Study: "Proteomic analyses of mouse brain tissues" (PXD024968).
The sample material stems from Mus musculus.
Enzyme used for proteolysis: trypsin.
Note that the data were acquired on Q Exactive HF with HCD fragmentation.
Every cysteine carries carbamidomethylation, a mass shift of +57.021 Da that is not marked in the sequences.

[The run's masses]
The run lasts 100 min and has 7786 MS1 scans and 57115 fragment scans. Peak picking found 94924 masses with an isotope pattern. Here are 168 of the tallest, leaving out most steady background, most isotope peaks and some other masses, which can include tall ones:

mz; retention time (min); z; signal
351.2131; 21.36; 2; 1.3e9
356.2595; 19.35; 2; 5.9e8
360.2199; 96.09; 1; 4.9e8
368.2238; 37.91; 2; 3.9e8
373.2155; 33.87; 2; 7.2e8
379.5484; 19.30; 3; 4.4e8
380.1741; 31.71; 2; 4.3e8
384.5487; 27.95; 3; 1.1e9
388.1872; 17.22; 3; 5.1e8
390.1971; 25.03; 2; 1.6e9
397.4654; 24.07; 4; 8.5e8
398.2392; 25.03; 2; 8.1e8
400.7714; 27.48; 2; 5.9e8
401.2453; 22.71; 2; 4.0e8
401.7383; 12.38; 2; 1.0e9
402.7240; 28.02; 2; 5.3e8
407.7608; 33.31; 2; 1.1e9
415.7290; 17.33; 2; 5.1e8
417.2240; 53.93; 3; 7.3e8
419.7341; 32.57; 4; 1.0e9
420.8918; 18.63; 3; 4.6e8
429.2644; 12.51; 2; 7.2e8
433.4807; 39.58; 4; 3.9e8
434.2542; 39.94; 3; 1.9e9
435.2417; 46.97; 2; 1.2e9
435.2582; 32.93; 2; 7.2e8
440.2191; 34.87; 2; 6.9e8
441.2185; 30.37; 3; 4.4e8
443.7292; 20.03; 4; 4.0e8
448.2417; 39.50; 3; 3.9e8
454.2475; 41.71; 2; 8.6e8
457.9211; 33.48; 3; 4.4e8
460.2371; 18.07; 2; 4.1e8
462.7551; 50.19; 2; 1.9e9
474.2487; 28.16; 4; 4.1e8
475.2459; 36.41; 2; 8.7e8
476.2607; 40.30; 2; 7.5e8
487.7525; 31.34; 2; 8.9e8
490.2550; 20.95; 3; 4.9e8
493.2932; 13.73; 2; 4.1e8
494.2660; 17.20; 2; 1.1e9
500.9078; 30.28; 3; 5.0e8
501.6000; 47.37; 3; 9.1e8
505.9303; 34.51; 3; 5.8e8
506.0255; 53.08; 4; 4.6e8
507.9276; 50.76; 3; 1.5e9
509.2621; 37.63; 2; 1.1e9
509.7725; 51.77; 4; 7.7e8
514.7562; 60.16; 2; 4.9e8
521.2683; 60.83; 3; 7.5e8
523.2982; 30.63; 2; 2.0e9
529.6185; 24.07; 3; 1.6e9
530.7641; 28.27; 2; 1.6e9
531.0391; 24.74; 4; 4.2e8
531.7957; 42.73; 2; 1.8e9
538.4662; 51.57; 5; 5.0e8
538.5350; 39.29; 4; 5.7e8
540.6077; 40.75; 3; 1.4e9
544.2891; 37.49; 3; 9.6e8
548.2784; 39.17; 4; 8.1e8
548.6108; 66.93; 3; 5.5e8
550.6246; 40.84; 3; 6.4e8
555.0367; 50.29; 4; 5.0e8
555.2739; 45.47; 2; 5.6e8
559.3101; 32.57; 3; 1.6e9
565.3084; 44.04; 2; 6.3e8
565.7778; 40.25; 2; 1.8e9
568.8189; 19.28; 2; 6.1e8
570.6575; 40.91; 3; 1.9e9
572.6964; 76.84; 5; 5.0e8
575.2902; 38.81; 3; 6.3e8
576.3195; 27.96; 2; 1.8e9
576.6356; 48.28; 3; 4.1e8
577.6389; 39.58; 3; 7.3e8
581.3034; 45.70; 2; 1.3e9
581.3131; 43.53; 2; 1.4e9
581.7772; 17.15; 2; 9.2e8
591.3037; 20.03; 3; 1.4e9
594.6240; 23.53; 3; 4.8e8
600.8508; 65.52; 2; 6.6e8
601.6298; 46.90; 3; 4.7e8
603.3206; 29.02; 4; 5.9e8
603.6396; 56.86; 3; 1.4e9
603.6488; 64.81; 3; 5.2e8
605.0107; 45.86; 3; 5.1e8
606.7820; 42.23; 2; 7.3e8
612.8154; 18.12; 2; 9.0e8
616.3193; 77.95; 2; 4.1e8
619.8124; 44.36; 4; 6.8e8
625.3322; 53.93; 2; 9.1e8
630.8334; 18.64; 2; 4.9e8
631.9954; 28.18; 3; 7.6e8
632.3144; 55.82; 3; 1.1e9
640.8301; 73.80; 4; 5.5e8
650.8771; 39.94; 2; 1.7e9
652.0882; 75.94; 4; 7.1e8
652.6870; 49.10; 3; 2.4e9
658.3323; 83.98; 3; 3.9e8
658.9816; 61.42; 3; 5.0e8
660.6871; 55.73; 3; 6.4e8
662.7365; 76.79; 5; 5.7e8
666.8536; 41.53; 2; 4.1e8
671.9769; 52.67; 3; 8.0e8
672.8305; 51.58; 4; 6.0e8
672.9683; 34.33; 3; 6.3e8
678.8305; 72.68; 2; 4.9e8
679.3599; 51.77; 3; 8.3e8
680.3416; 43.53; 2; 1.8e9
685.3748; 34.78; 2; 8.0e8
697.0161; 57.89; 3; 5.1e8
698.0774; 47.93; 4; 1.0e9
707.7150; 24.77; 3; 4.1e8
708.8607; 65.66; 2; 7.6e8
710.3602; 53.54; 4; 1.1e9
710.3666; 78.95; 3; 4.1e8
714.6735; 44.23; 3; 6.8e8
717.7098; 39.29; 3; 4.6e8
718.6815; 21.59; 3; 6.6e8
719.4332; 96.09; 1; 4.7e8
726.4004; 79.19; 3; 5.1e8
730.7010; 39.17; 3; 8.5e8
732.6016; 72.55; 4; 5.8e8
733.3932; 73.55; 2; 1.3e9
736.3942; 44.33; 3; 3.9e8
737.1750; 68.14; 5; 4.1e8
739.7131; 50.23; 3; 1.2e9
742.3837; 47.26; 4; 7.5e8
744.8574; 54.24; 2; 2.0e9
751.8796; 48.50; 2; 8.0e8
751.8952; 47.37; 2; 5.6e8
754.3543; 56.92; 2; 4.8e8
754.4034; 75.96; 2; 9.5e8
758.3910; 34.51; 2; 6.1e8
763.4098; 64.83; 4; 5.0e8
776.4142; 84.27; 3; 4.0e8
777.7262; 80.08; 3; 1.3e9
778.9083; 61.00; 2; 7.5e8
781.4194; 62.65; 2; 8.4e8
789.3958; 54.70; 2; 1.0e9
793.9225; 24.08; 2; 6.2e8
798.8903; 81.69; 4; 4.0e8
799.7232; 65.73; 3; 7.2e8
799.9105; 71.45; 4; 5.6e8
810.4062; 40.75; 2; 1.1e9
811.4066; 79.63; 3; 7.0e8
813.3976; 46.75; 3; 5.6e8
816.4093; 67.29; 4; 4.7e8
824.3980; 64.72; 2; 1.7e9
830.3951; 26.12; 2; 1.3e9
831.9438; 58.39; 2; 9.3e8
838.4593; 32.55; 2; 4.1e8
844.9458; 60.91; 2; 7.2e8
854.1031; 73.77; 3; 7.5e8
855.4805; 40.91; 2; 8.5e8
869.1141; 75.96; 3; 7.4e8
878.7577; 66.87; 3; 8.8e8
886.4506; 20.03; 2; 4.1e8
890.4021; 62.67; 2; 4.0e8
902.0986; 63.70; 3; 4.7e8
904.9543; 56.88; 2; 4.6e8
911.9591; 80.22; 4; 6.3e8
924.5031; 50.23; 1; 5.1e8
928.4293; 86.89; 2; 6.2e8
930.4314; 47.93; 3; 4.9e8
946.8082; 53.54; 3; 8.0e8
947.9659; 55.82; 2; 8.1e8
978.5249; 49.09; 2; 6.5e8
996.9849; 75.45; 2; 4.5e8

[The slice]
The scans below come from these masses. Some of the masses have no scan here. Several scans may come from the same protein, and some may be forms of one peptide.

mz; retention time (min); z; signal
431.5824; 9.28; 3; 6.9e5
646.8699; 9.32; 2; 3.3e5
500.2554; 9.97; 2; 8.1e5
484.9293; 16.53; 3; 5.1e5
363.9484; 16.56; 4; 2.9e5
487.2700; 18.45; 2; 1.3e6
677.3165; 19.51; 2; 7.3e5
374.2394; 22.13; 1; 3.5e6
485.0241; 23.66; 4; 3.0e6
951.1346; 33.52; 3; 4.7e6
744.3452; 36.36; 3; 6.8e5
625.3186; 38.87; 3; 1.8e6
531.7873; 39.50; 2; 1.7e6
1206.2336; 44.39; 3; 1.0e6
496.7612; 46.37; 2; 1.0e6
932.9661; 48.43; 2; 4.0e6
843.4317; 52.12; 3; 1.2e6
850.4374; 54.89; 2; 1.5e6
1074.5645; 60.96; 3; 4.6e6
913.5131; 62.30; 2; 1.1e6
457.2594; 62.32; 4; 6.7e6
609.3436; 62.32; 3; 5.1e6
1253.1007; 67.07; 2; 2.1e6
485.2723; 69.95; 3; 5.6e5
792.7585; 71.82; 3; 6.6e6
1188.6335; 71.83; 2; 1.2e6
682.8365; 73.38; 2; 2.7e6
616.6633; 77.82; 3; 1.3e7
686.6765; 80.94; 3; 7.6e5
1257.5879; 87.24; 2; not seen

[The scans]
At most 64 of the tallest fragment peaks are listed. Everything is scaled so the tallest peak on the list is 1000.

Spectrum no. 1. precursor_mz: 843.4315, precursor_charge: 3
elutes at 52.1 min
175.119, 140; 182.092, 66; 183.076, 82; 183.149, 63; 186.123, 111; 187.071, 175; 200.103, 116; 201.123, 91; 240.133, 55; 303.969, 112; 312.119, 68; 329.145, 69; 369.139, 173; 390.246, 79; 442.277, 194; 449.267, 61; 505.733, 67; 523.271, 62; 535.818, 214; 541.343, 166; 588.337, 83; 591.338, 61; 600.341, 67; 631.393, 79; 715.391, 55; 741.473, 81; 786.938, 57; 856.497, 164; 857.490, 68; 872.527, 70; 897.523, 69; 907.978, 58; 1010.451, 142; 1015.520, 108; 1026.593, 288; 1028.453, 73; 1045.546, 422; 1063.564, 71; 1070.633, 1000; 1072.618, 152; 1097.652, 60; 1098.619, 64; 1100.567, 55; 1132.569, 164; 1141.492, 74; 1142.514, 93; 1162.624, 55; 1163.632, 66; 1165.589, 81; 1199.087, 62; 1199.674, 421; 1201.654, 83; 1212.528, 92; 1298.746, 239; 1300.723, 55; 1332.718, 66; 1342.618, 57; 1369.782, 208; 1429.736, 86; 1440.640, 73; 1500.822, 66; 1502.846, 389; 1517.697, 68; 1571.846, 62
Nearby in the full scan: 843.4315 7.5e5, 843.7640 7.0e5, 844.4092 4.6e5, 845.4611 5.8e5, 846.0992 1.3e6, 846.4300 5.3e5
Identified fragments:
y1 175.12
y3 390.25
y5 631.39
y7 872.53
y9 1070.63
y9++ 535.82
y10 1199.67
y10++ 600.34
y11 1298.75
y12 1369.78
y13 1500.82
y14 1571.85
y19++ 1015.52
y21++ 1100.57
b2 200.10
b3 329.15
b11 1028.45
y10-H2O++ 591.34
b2-H2O 182.09
b2-NH3 183.08
b3-NH3 312.12
b4-NH3 369.14
b11-H2O 1010.45
b12-H2O 1141.49
b13-H2O 1212.53
b15-H2O 1440.64
internal-EG 187.07
internal-LS 201.12
Putative peptide: QAEGLSENGAAMAVEPTQIQLSKR
Posterior probability: 99%

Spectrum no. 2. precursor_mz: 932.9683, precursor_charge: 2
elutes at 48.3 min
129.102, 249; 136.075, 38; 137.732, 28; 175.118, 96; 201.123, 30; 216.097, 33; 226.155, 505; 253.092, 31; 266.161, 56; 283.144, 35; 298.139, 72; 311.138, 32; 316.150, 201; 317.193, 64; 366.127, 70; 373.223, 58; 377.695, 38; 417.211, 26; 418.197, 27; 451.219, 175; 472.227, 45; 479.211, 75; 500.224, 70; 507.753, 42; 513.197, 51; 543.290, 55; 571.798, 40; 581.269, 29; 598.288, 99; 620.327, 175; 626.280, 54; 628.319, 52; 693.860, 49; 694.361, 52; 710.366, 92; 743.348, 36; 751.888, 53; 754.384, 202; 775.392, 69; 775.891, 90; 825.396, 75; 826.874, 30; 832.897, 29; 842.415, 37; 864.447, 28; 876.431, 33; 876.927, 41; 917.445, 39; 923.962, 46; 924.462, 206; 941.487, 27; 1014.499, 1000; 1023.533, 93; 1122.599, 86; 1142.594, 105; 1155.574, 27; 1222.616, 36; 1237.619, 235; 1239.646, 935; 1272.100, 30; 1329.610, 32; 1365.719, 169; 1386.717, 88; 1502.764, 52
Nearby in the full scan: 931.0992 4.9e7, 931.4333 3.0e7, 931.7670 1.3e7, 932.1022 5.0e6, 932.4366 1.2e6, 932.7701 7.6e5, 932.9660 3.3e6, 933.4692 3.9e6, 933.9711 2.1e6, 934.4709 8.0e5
Identified fragments:
y1 175.12
y5 710.37
y6 825.40
y7 924.46
y8 1023.53
y9 1122.60
y10 1237.62
y11 1365.72
y12 1502.76
y12++ 751.89
b2 216.10
b4 500.22
b5 628.32
b6 743.35
b7 842.42
b8 941.49
b10 1155.57
a4 472.23
prec-H2O++ 923.96
imm. Y 136.08
Putative peptide: NTFHKDVVVDLVCYR
Posterior probability: 99%
Probably mixed in: LSDYFPKPYPNPEAAR (2+, m/z 932.97): b2 201.12, b3 316.15, y3 317.19, b4 479.21, y5 543.29, b5 626.28, y7 754.38, y8 917.45, y9 1014.50, y10 1142.59, y11 1239.65, y12 1386.72

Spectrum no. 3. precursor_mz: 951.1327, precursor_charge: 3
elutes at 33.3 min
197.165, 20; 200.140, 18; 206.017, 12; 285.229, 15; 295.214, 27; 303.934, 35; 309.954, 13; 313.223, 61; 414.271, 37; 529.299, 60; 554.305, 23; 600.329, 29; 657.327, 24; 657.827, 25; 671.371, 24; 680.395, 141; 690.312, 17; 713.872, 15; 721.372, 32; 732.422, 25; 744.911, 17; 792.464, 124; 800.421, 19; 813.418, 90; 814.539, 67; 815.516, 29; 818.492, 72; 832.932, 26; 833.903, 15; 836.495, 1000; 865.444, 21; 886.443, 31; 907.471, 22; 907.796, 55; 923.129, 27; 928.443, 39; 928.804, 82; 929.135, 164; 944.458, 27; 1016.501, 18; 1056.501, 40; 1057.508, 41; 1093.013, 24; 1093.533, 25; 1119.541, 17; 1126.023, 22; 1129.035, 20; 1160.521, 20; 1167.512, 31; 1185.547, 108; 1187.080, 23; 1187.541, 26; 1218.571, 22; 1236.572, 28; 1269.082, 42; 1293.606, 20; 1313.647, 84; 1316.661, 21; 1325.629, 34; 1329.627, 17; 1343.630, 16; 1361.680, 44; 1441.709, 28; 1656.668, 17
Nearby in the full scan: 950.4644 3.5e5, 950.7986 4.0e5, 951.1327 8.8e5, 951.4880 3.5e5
Identified fragments:
y13++ 721.37
b10 1056.50
b11 1185.55
b12 1313.65
b12++ 657.33
y5-H2O 600.33
b22-NH3++ 1187.08
b12++ isotope 657.83
b10 isotope 1057.51
Putative peptide: DQLALPSESN[+0.9840]EKPKEGSGHLDREGTR
Posterior probability: 30%
Alternatives: DQ[+0.9840]LALPSESNEKPKEGSGHLDREGTR, 15%
The doubt is over which residue is modified.

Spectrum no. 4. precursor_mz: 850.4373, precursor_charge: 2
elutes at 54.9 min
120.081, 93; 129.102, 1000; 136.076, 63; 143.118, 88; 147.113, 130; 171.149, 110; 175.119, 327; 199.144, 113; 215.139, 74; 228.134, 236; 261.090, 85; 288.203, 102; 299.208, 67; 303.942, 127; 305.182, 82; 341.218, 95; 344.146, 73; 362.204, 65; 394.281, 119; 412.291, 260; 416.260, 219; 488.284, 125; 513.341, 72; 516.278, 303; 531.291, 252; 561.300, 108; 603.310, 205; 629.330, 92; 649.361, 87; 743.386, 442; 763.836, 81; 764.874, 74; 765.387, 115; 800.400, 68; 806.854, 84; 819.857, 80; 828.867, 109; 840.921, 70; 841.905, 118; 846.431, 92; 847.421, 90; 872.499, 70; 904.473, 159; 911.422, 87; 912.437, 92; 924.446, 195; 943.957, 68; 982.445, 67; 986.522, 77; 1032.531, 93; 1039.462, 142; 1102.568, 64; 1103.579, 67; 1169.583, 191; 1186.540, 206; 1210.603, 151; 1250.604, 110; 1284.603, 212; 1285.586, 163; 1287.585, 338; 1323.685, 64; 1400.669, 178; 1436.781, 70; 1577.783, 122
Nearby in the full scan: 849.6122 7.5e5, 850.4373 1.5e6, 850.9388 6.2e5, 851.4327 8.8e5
Identified fragments:
y1 175.12
y3 416.26
y4 531.29
y7 872.50
y8 986.52
y10++ 629.33
y12++ 743.39
b10 1169.58
b11 1284.60
b8-NH3 924.45
prec-NH3++ 841.91
internal-NLI 341.22
internal-DVE 344.15
Putative peptide: VDVERDNLIDDLQR
Posterior probability: 90%
Probably mixed in: GLKLTFDSSFSPNTGK (2+, m/z 849.94): y1 147.11, b3 299.21, y3 305.18, b4 412.29, b5 513.34, y5 516.28, y6 603.31, y10 1039.46, y11 1186.54, y12 1287.59, y13 1400.67

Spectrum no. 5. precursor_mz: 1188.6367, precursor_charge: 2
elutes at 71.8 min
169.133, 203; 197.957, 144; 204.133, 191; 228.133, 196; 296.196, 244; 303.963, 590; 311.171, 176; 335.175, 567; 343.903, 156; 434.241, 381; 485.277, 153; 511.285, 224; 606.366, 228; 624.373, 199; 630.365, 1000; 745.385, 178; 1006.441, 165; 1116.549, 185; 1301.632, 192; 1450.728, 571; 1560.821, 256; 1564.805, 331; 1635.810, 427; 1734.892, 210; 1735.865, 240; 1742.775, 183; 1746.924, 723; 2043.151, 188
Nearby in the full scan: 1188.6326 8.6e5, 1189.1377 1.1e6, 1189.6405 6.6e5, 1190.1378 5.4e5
Identified fragments:
y2 204.13
y3 335.18
y4 434.24
y6 630.37
y7 745.39
y14 1450.73
y15 1564.81
y16 1635.81
y17 1734.89
b2 228.13
b15 1560.82
b17 1746.92
b3-H2O 311.17
b5-H2O 511.29
b6-H2O 624.37
internal-PVV 296.20
Putative peptide: NITLSLVANPSHLEAADPVVMGK
Posterior probability: 99%

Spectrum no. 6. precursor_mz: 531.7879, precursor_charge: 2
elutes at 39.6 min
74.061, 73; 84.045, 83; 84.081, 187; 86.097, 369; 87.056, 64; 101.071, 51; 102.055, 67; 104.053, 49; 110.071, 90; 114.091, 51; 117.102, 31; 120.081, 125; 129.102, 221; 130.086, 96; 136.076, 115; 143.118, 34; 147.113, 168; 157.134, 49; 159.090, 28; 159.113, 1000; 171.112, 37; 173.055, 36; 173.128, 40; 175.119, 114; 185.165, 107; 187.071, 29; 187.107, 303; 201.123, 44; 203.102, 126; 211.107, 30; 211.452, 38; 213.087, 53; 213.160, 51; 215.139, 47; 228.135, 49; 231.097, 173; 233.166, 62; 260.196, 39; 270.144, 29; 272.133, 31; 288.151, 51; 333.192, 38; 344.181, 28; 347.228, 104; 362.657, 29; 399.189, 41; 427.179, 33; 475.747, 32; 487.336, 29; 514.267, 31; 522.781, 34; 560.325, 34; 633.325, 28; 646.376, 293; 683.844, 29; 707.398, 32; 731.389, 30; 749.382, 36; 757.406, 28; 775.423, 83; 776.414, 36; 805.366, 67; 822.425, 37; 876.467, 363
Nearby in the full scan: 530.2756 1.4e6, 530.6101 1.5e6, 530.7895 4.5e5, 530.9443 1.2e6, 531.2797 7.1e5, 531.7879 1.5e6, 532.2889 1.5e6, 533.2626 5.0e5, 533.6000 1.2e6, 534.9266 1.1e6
Identified fragments:
y1 147.11
y2 260.20
y3 347.23
y6 646.38
y7 775.42
y8 876.47
b2 187.11
b3 288.15
y1-H2O 129.10
y1-NH3 130.09
y7-H2O 757.41
b3-H2O 270.14
b4-H2O 399.19
a2 159.11
prec-H2O++ 522.78
internal-LG-CO 143.12
internal-LG 171.11
internal-VT-CO 173.13
internal-GE 187.07
internal-VT 201.12
internal-TE-CO 203.10
internal-TE-H2O 213.09
internal-TE 231.10
internal-TEL 344.18
imm. T 74.06
imm. E-H2O 84.05
imm. K-NH3 84.08
imm. L/I 86.10
imm. E 102.06
Putative peptide: SVTELGESLK
Posterior probability: 99%

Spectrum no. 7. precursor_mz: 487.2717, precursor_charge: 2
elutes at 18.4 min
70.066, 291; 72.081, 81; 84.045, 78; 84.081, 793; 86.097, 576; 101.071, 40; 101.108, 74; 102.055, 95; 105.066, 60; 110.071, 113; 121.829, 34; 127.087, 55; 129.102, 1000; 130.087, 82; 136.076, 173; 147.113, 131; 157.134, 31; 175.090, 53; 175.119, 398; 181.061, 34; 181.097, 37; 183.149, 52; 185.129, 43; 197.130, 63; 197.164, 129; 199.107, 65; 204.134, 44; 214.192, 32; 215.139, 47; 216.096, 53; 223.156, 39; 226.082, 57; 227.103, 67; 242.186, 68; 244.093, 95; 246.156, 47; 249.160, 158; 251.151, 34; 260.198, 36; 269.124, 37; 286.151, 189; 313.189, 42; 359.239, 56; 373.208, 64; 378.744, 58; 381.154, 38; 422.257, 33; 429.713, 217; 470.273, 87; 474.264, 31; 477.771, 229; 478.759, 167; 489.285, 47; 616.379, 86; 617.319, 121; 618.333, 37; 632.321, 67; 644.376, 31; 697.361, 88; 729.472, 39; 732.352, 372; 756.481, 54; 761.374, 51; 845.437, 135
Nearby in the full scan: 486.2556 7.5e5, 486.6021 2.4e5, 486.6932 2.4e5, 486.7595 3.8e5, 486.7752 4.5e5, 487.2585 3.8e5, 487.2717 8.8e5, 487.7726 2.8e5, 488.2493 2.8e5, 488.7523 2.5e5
Identified fragments:
y1 175.12
y5 617.32
y6 732.35
y7 845.44
b2 242.19
y2-H2O 286.15
y4-H2O 470.27
a1 101.11
a2 214.19
prec-NH3++ 478.76
imm. E-H2O 84.05
imm. K-NH3 84.08
imm. L/I 86.10
imm. E 102.06
Putative peptide: KIDEALER
Posterior probability: 90%

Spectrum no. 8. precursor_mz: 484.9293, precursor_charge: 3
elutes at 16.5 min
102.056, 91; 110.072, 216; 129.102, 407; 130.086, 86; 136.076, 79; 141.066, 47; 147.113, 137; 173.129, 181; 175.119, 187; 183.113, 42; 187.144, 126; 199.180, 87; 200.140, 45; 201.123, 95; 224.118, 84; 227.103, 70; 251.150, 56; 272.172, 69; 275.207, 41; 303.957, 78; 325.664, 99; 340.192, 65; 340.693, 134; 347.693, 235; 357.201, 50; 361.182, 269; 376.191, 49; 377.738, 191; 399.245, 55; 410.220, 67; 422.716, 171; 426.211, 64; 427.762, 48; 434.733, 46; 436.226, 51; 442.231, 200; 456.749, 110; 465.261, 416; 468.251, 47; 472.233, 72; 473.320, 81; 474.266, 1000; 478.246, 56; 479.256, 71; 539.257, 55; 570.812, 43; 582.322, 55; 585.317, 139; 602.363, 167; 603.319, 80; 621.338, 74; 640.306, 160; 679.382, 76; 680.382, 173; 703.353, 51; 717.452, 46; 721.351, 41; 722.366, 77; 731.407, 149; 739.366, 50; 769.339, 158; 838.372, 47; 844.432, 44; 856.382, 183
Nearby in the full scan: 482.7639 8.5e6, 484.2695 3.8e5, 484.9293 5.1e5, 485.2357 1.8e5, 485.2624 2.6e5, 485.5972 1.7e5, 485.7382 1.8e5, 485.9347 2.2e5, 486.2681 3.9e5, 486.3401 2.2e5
Identified fragments:
y1 147.11
y4 473.32
y5 602.36
y6 731.41
y7++ 434.73
b3 472.23
b4 585.32
b5 722.37
b6++ 426.21
y1-H2O 129.10
y1-NH3 130.09
y6-H2O++ 357.20
prec-NH3+++ 479.26
imm. E 102.06
imm. H 110.07
Putative peptide: WRELHEEAVRK
Posterior probability: 99%

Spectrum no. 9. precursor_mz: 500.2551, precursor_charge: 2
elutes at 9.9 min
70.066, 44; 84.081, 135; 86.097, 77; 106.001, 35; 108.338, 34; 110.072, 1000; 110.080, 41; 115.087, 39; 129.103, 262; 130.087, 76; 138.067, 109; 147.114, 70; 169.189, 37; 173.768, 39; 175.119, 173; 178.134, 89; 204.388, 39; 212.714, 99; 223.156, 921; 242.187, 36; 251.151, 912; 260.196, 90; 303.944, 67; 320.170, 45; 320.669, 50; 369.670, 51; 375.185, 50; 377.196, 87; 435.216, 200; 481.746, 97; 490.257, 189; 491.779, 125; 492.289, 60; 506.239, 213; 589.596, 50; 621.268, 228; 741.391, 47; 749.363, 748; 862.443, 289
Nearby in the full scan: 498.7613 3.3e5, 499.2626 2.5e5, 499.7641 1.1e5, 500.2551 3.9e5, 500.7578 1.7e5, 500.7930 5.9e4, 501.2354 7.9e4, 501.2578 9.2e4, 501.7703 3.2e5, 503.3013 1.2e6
Identified fragments:
y1 175.12
y3 377.20
y4 506.24
y5 621.27
y6 749.36
y6++ 375.19
y7 862.44
b2 251.15
a2 223.16
internal-LK 242.19
imm. K-NH3 84.08
imm. L/I 86.10
imm. H 110.07
Putative peptide: HLKDEMAR
Posterior probability: 99%

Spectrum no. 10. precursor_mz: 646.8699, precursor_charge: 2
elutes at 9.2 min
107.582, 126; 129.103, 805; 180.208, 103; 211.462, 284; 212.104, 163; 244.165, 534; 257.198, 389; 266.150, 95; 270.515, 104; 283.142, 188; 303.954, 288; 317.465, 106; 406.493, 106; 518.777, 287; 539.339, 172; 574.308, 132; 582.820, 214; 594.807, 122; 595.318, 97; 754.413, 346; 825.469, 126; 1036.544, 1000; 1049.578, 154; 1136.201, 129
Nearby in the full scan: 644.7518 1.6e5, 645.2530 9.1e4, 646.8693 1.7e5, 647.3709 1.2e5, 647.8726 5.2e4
Identified fragments:
y2 244.17
y8 754.41
y11 1036.54
y11++ 518.78
y12++ 582.82
b2 257.20
b11 1049.58
y1-H2O 129.10
y12-NH3++ 574.31
internal-PN 212.10
internal-PNA 283.14
Putative peptide: KKPNAPSGPATPK
Posterior probability: 90%

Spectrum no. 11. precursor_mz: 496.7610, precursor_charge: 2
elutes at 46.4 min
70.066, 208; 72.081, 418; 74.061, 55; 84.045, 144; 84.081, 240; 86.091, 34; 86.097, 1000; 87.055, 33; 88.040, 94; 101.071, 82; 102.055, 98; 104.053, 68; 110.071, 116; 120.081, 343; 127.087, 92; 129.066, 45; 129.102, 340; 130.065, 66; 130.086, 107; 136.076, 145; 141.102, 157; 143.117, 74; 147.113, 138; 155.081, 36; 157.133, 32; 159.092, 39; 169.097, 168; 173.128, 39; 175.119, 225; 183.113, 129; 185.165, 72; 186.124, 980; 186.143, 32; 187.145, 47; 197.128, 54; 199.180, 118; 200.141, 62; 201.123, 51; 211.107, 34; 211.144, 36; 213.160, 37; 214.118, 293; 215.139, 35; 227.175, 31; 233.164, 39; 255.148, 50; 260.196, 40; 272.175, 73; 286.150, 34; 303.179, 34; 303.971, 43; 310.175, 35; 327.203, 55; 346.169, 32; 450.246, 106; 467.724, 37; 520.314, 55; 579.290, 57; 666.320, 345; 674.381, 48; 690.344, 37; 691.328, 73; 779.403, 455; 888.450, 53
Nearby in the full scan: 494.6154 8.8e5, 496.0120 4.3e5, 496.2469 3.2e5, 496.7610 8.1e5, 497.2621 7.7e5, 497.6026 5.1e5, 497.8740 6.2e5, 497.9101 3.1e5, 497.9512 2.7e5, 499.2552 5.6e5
Identified fragments:
y1 175.12
y2 303.18
y3 450.25
y4 579.29
y5 666.32
y6 779.40
b2 214.12
b3 327.20
b6 690.34
y2-NH3 286.15
b3-NH3 310.18
a1 87.06
a2 186.12
internal-LS-CO 173.13
internal-LS-H2O 183.11
internal-VL-CO 185.17
internal-LS 201.12
internal-VL 213.16
imm. V 72.08
imm. E-H2O 84.05
imm. L/I 86.10
imm. Q 101.07
imm. E 102.06
imm. F 120.08
Putative peptide: NVLSEFQR
Posterior probability: 99%

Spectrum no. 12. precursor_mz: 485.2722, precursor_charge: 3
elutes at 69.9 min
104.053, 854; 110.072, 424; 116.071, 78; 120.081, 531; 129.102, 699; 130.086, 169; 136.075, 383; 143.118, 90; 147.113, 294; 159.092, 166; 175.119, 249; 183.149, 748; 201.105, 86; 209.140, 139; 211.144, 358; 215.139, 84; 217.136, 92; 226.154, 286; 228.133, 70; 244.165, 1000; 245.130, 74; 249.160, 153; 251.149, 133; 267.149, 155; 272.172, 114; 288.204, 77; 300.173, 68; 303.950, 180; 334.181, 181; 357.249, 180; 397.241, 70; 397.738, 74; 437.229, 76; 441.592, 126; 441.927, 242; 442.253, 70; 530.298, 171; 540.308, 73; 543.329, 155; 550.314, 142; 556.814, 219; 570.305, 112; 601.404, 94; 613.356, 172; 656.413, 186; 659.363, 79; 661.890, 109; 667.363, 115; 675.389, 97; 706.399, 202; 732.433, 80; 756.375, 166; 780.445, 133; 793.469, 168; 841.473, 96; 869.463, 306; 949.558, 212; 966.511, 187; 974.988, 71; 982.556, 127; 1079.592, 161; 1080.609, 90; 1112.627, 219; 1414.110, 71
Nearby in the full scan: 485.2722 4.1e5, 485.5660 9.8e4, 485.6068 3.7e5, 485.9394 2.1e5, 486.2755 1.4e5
Identified fragments:
y1 147.11
y2 244.17
y3 357.25
y4 543.33
y4++ 272.17
y5 656.41
y6 793.47
y6++ 397.24
y8 949.56
y9 1112.63
y9++ 556.81
y10++ 613.36
y11++ 661.89
y11+++ 441.59
y1-H2O 129.10
y1-NH3 130.09
y2-H2O 226.15
a2 201.11
internal-PL-CO 183.15
internal-PL 211.14
internal-HL 251.15
internal-LW 300.17
internal-HLW 437.23
internal-PLYGV 530.30
internal-HLWL 550.31
imm. M 104.05
imm. H 110.07
imm. Y 136.08
imm. W 159.09
Putative peptide: MPLYGVHLWLPK
Posterior probability: 99%

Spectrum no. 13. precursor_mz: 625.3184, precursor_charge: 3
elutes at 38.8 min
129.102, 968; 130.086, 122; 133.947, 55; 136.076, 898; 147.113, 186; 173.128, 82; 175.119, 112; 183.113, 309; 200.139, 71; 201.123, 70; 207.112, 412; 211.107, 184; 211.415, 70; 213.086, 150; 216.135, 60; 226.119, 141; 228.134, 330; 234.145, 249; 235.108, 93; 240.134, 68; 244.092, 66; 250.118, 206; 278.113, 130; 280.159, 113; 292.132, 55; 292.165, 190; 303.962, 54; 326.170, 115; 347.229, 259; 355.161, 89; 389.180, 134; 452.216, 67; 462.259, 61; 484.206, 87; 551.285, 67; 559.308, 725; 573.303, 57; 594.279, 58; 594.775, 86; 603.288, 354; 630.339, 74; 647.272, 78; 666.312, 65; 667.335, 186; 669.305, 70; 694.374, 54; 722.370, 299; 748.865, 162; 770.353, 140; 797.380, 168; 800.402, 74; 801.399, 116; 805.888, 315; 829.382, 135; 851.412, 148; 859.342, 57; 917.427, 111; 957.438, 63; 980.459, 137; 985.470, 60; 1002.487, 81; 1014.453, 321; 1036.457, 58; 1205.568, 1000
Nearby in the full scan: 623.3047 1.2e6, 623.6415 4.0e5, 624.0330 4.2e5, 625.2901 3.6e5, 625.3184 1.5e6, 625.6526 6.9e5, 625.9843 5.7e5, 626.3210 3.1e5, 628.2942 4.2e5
Identified fragments:
y1 147.11
y4 462.26
y5 559.31
y5++ 280.16
b2 201.12
y1-H2O 129.10
y1-NH3 130.09
b2-H2O 183.11
b3-H2O 240.13
a2 173.13
Putative peptide: TVGGSKTSHLDGSSPSEVK at M+1
Posterior probability: 60%

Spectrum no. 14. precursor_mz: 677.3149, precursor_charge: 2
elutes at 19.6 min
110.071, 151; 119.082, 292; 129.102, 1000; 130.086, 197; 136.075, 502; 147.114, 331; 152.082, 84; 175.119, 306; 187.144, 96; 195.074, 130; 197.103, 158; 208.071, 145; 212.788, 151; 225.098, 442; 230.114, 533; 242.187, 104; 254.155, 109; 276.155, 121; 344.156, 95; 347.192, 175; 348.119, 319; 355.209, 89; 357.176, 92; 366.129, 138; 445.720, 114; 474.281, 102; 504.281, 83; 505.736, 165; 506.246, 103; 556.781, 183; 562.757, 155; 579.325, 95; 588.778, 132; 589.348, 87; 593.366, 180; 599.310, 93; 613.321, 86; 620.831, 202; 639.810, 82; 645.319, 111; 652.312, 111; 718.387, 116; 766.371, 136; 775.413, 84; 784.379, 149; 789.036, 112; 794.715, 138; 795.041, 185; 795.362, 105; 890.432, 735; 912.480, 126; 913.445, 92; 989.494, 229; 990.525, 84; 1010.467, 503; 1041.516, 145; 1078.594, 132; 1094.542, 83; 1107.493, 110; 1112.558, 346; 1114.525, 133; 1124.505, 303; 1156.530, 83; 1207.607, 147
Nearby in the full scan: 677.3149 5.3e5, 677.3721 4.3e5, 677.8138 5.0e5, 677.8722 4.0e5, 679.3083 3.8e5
Identified fragments:
y1 147.11
y3 355.21
y6 784.38
y8 1010.47
y8++ 505.74
y9 1124.51
y9++ 562.76
b2 230.11
b3 344.16
y1-H2O 129.10
y1-NH3 130.09
y5-H2O 652.31
y6-H2O 766.37
y9-NH3 1107.49
imm. H 110.07
Putative peptide: TQNPENWEHAK
Posterior probability: 99%

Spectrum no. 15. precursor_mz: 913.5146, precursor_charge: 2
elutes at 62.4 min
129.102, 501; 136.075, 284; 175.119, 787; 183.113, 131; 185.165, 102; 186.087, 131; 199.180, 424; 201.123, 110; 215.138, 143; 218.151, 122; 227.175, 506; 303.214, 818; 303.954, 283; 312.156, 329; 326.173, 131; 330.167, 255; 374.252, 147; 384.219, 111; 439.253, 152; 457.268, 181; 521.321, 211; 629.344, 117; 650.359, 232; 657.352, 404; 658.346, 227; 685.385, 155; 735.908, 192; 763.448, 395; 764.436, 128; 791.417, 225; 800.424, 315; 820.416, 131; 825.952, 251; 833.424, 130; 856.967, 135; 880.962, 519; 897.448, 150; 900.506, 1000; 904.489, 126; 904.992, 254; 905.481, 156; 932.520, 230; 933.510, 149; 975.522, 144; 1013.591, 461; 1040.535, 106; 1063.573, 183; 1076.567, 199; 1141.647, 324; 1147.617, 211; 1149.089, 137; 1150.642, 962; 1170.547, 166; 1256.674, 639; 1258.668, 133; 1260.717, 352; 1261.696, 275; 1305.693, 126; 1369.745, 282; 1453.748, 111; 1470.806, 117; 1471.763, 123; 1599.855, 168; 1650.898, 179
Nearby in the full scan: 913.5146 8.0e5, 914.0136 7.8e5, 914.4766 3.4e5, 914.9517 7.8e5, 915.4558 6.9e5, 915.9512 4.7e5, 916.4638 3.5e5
Identified fragments:
y1 175.12
y2 303.21
y3 374.25
y4 521.32
y5 650.36
y6 763.45
y7 900.51
y8 1013.59
y9 1141.65
y10 1256.67
y11 1369.75
y12 1470.81
y12++ 735.91
y13 1599.86
y13++ 800.42
y14++ 856.97
b2 227.18
b4 457.27
b6 685.39
b9 1063.57
b11 1305.69
y13-H2O++ 791.42
b4-H2O 439.25
a2 199.18
prec-NH3++ 904.99
internal-TI 215.14
internal-TID-H2O 312.16
internal-TID 330.17
Putative peptide: LLETIDQLHLEFAKR
Posterior probability: 99%

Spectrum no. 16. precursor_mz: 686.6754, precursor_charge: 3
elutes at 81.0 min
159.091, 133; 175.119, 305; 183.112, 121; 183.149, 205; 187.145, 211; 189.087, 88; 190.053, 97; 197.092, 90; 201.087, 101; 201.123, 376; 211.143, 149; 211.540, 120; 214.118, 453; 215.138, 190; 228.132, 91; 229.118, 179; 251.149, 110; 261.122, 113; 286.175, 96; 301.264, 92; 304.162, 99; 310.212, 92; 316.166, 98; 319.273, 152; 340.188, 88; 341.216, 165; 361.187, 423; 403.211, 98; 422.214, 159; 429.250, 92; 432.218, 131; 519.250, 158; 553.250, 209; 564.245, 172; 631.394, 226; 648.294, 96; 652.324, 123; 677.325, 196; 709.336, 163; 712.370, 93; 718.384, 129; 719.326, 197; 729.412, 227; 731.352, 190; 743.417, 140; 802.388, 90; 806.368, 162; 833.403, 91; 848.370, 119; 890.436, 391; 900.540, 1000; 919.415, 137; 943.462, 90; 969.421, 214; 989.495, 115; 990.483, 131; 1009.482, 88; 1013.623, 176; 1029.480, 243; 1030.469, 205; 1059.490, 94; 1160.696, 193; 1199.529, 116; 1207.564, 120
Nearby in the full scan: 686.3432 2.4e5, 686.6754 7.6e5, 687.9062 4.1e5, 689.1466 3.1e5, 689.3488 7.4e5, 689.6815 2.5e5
Identified fragments:
y1 175.12
y2 304.16
y4 564.25
y5 677.33
y6 806.37
y7 969.42
y9 1199.53
b2 201.12
b2-H2O 183.11
Putative peptide: LSVPYLSVTEYEIMEER
Posterior probability: 99%
Probably mixed in: VNFLPEIITLSK (2+, m/z 687.41): b2 214.12, b3 361.19, y8 900.54, y9 1013.62, y10 1160.70

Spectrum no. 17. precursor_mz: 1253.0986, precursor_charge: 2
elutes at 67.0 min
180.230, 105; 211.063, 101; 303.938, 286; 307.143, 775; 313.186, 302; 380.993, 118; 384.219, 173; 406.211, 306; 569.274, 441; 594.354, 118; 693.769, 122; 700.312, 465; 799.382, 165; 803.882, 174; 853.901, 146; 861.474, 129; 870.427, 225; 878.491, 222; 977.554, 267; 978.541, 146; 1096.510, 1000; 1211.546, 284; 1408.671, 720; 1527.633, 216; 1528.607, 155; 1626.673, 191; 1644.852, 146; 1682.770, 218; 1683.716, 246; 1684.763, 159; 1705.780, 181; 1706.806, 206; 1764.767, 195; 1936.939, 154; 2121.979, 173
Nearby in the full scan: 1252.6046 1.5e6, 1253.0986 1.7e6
Identified fragments:
y2 307.14
y3 406.21
y4 569.27
y5 700.31
y6 799.38
y7 870.43
y9 1096.51
y10 1211.55
y13 1528.61
y15 1764.77
y18 2121.98
b3 313.19
b4 384.22
b6 594.35
b8 878.49
b9 977.55
b16 1706.81
b16++ 853.90
b18 1936.94
b8-NH3 861.47
Putative peptide: VVNAPIFHVN[+0.9840]SDDPEAVMYVCK
Posterior probability: 50%
Alternatives: VVNAPIFHVNSDDPEAVMYVCK at M+1, 40%
A deamidated peptide is hard to tell from a heavier isotope of the unmodified one.

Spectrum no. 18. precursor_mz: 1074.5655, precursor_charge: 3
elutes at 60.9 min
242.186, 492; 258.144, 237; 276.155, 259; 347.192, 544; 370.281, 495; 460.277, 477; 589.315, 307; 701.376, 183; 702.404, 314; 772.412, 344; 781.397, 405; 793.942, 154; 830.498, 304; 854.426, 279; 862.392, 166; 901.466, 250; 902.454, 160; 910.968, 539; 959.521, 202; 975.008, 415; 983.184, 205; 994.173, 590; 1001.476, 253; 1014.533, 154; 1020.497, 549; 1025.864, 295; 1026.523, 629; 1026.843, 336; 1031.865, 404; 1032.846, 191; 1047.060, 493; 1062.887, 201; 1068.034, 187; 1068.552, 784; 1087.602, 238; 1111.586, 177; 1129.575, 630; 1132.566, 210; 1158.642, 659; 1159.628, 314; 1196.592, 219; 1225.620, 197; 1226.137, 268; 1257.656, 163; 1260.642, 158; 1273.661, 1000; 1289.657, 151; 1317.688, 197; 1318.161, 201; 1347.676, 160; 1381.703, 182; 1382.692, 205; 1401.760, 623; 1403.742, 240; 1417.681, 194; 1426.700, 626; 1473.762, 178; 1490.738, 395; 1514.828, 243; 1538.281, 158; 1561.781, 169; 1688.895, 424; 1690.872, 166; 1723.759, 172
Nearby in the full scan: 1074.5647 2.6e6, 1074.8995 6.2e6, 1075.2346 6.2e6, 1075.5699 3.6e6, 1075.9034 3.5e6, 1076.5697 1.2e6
Identified fragments:
y2 276.16
y27++ 1561.78
b13 1381.70
b26++ 1473.76
b27++ 1538.28
y2-H2O 258.14
b21-NH3++ 1159.63
prec-H2O+++ 1068.55
Putative peptide: VPM[+15.9949]SSVNLGRPVQAWRELQVAPKEEQEK
Posterior probability: 25%

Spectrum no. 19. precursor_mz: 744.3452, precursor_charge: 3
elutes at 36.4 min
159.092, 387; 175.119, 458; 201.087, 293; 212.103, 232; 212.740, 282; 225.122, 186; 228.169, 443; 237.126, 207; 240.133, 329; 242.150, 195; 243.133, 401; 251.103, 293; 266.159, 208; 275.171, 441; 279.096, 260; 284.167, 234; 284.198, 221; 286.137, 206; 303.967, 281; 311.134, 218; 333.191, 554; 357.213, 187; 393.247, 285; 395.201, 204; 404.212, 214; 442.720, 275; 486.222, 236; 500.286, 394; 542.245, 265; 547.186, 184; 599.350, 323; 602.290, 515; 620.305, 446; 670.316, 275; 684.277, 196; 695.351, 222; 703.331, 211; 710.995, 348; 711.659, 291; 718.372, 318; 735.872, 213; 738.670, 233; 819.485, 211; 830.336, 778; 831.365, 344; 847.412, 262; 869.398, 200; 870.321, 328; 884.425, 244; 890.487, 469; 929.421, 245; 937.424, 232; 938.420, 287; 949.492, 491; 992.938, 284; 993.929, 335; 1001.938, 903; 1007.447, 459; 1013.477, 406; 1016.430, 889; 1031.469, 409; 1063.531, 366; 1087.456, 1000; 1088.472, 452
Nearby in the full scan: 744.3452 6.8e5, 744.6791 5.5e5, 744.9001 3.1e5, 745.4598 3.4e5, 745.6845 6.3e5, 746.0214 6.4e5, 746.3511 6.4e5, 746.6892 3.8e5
Identified fragments:
y2 284.17
y5 670.32
y6 830.34
y7 1016.43
y8 1087.46
b2 201.09
b5 620.31
b9 1031.47
y2-H2O 266.16
y3-H2O 395.20
y16-NH3++ 1007.45
b3-H2O 311.13
b5-H2O 602.29
b8-H2O 884.43
b8-H2O++ 442.72
b9-H2O 1013.48
prec-NH3+++ 738.67
imm. W 159.09
Putative peptide: EAQKYPNAELAWCQEEHK
Posterior probability: 90%

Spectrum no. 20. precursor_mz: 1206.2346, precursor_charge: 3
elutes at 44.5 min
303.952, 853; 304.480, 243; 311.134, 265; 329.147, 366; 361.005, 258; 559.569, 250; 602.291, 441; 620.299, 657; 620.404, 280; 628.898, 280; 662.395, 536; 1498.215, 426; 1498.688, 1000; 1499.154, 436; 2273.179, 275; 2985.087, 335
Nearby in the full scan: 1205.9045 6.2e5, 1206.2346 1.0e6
Identified fragments:
y5 662.40
y24++ 1498.22
b3 329.15
b5 620.30
b3-H2O 311.13
b5-H2O 602.29
Putative peptide: EAQKYPNAELAWCQEEHKNQGYYDYVKPR at M+2
Posterior probability: 45%
Alternatives: EAQKYPNAELAWCQEEHKN[+0.9840]QGYYDYVKPR at M+1, 10%; EAQKYPN[+0.9840]AELAWCQEEHKNQGYYDYVKPR at M+1, 5%
A deamidated peptide is hard to tell from a heavier isotope of the unmodified one.

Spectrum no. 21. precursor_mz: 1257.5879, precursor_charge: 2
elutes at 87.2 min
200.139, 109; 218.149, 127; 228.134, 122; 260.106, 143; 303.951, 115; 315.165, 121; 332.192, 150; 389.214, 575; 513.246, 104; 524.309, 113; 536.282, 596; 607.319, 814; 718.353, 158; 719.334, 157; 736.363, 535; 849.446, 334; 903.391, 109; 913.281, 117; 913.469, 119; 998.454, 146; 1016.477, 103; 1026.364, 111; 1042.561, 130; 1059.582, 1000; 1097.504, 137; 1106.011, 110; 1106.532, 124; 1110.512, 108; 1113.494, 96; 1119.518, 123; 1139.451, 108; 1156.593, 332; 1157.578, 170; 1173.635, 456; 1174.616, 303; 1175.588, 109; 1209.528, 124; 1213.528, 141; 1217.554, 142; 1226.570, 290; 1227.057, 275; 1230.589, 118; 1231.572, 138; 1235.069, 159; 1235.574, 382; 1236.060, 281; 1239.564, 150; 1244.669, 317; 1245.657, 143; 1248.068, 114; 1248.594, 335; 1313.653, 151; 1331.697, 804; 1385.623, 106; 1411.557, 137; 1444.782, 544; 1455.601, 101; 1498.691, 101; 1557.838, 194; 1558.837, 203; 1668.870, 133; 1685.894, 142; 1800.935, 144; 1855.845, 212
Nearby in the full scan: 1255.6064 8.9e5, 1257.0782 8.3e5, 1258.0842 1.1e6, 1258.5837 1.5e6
Identified fragments:
y9 1016.48
y11 1231.57
b13 1498.69
y9-H2O 998.45
y10-NH3 1113.49
prec-H2O++ 1248.59
Putative peptide: LEWDGFFSTTVTNPEPM[+15.9949]GKQ[+0.9840]GR
Posterior probability: 55%

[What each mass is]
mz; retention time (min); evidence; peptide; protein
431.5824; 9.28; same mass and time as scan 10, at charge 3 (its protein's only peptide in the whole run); KKPNAPSGPATPK; Cavin1 (rests on one peptide)
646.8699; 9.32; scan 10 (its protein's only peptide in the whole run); KKPNAPSGPATPK; Cavin1 (rests on one peptide)
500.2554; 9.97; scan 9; HLKDEMAR; Des
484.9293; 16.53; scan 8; WRELHEEAVRK; Dmd
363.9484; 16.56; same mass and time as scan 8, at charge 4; WRELHEEAVRK; Dmd
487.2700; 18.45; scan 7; KIDEALER; Dmd
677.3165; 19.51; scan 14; TQNPENWEHAK; Dmd
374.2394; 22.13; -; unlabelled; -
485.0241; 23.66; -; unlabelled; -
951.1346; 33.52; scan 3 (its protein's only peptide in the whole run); DQLALPSESN[+0.9840]EKPKEGSGHLDREGTR (only a guess); Kndc1, if the peptide is right (rests on one peptide)
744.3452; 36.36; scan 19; EAQKYPNAELAWCQEEHK; Ogdh
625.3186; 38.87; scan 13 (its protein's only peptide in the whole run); TVGGSKTSHLDGSSPSEVK at M+1 (uncertain); Kmt2a, if the peptide is right (rests on one peptide)
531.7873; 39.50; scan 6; SVTELGESLK; Dmd
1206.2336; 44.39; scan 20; EAQKYPNAELAWCQEEHKNQGYYDYVKPR at M+2 (only a guess); Ogdh, if the peptide is right
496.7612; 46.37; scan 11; NVLSEFQR; Dmd
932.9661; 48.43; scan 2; NTFHKDVVVDLVCYR; Ogdh
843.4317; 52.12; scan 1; QAEGLSENGAAMAVEPTQIQLSKR; Dmd
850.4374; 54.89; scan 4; VDVERDNLIDDLQR; Des
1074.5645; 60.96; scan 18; VPM[+15.9949]SSVNLGRPVQAWRELQVAPKEEQEK (only a guess); -
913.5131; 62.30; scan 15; LLETIDQLHLEFAKR; Actn2
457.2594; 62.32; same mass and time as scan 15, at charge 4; LLETIDQLHLEFAKR; Actn2
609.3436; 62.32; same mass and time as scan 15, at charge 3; LLETIDQLHLEFAKR; Actn2
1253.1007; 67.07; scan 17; VVNAPIFHVN[+0.9840]SDDPEAVMYVCK (uncertain); Ogdh
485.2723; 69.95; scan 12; MPLYGVHLWLPK; Mtnd4
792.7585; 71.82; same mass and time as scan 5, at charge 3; NITLSLVANPSHLEAADPVVMGK; Ogdh
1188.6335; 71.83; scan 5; NITLSLVANPSHLEAADPVVMGK; Ogdh
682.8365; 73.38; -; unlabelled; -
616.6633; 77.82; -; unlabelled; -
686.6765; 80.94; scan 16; LSVPYLSVTEYEIMEER; Dmd
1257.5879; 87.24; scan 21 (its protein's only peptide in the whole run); LEWDGFFSTTVTNPEPM[+15.9949]GKQ[+0.9840]GR (uncertain); Dnmt1, if the peptide is right (rests on one peptide)

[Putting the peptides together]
- Scans 1, 6, 7, 8, 11, 14 and 16: 7 peptides of Dystrophin (Dmd, P11531). These scans cover residues 964-980, 1353-1363, 1632-1641, 1934-1957, 2132-2142, 2213-2220 and 2921-2928 of its 3678 residues.
- Scans 2, 5, 17 and 19: 4 peptides of 2-oxoglutarate dehydrogenase complex component E1 (Ogdh, Q60597). These scans cover residues 365-387, 467-488, 495-509 and 944-961 of its 1023 residues. Scan 20 may belong here too.
- Scans 4 and 9: 2 peptides of Desmin (Des, P31001). These scans cover residues 175-188 and 375-382 of its 469 residues.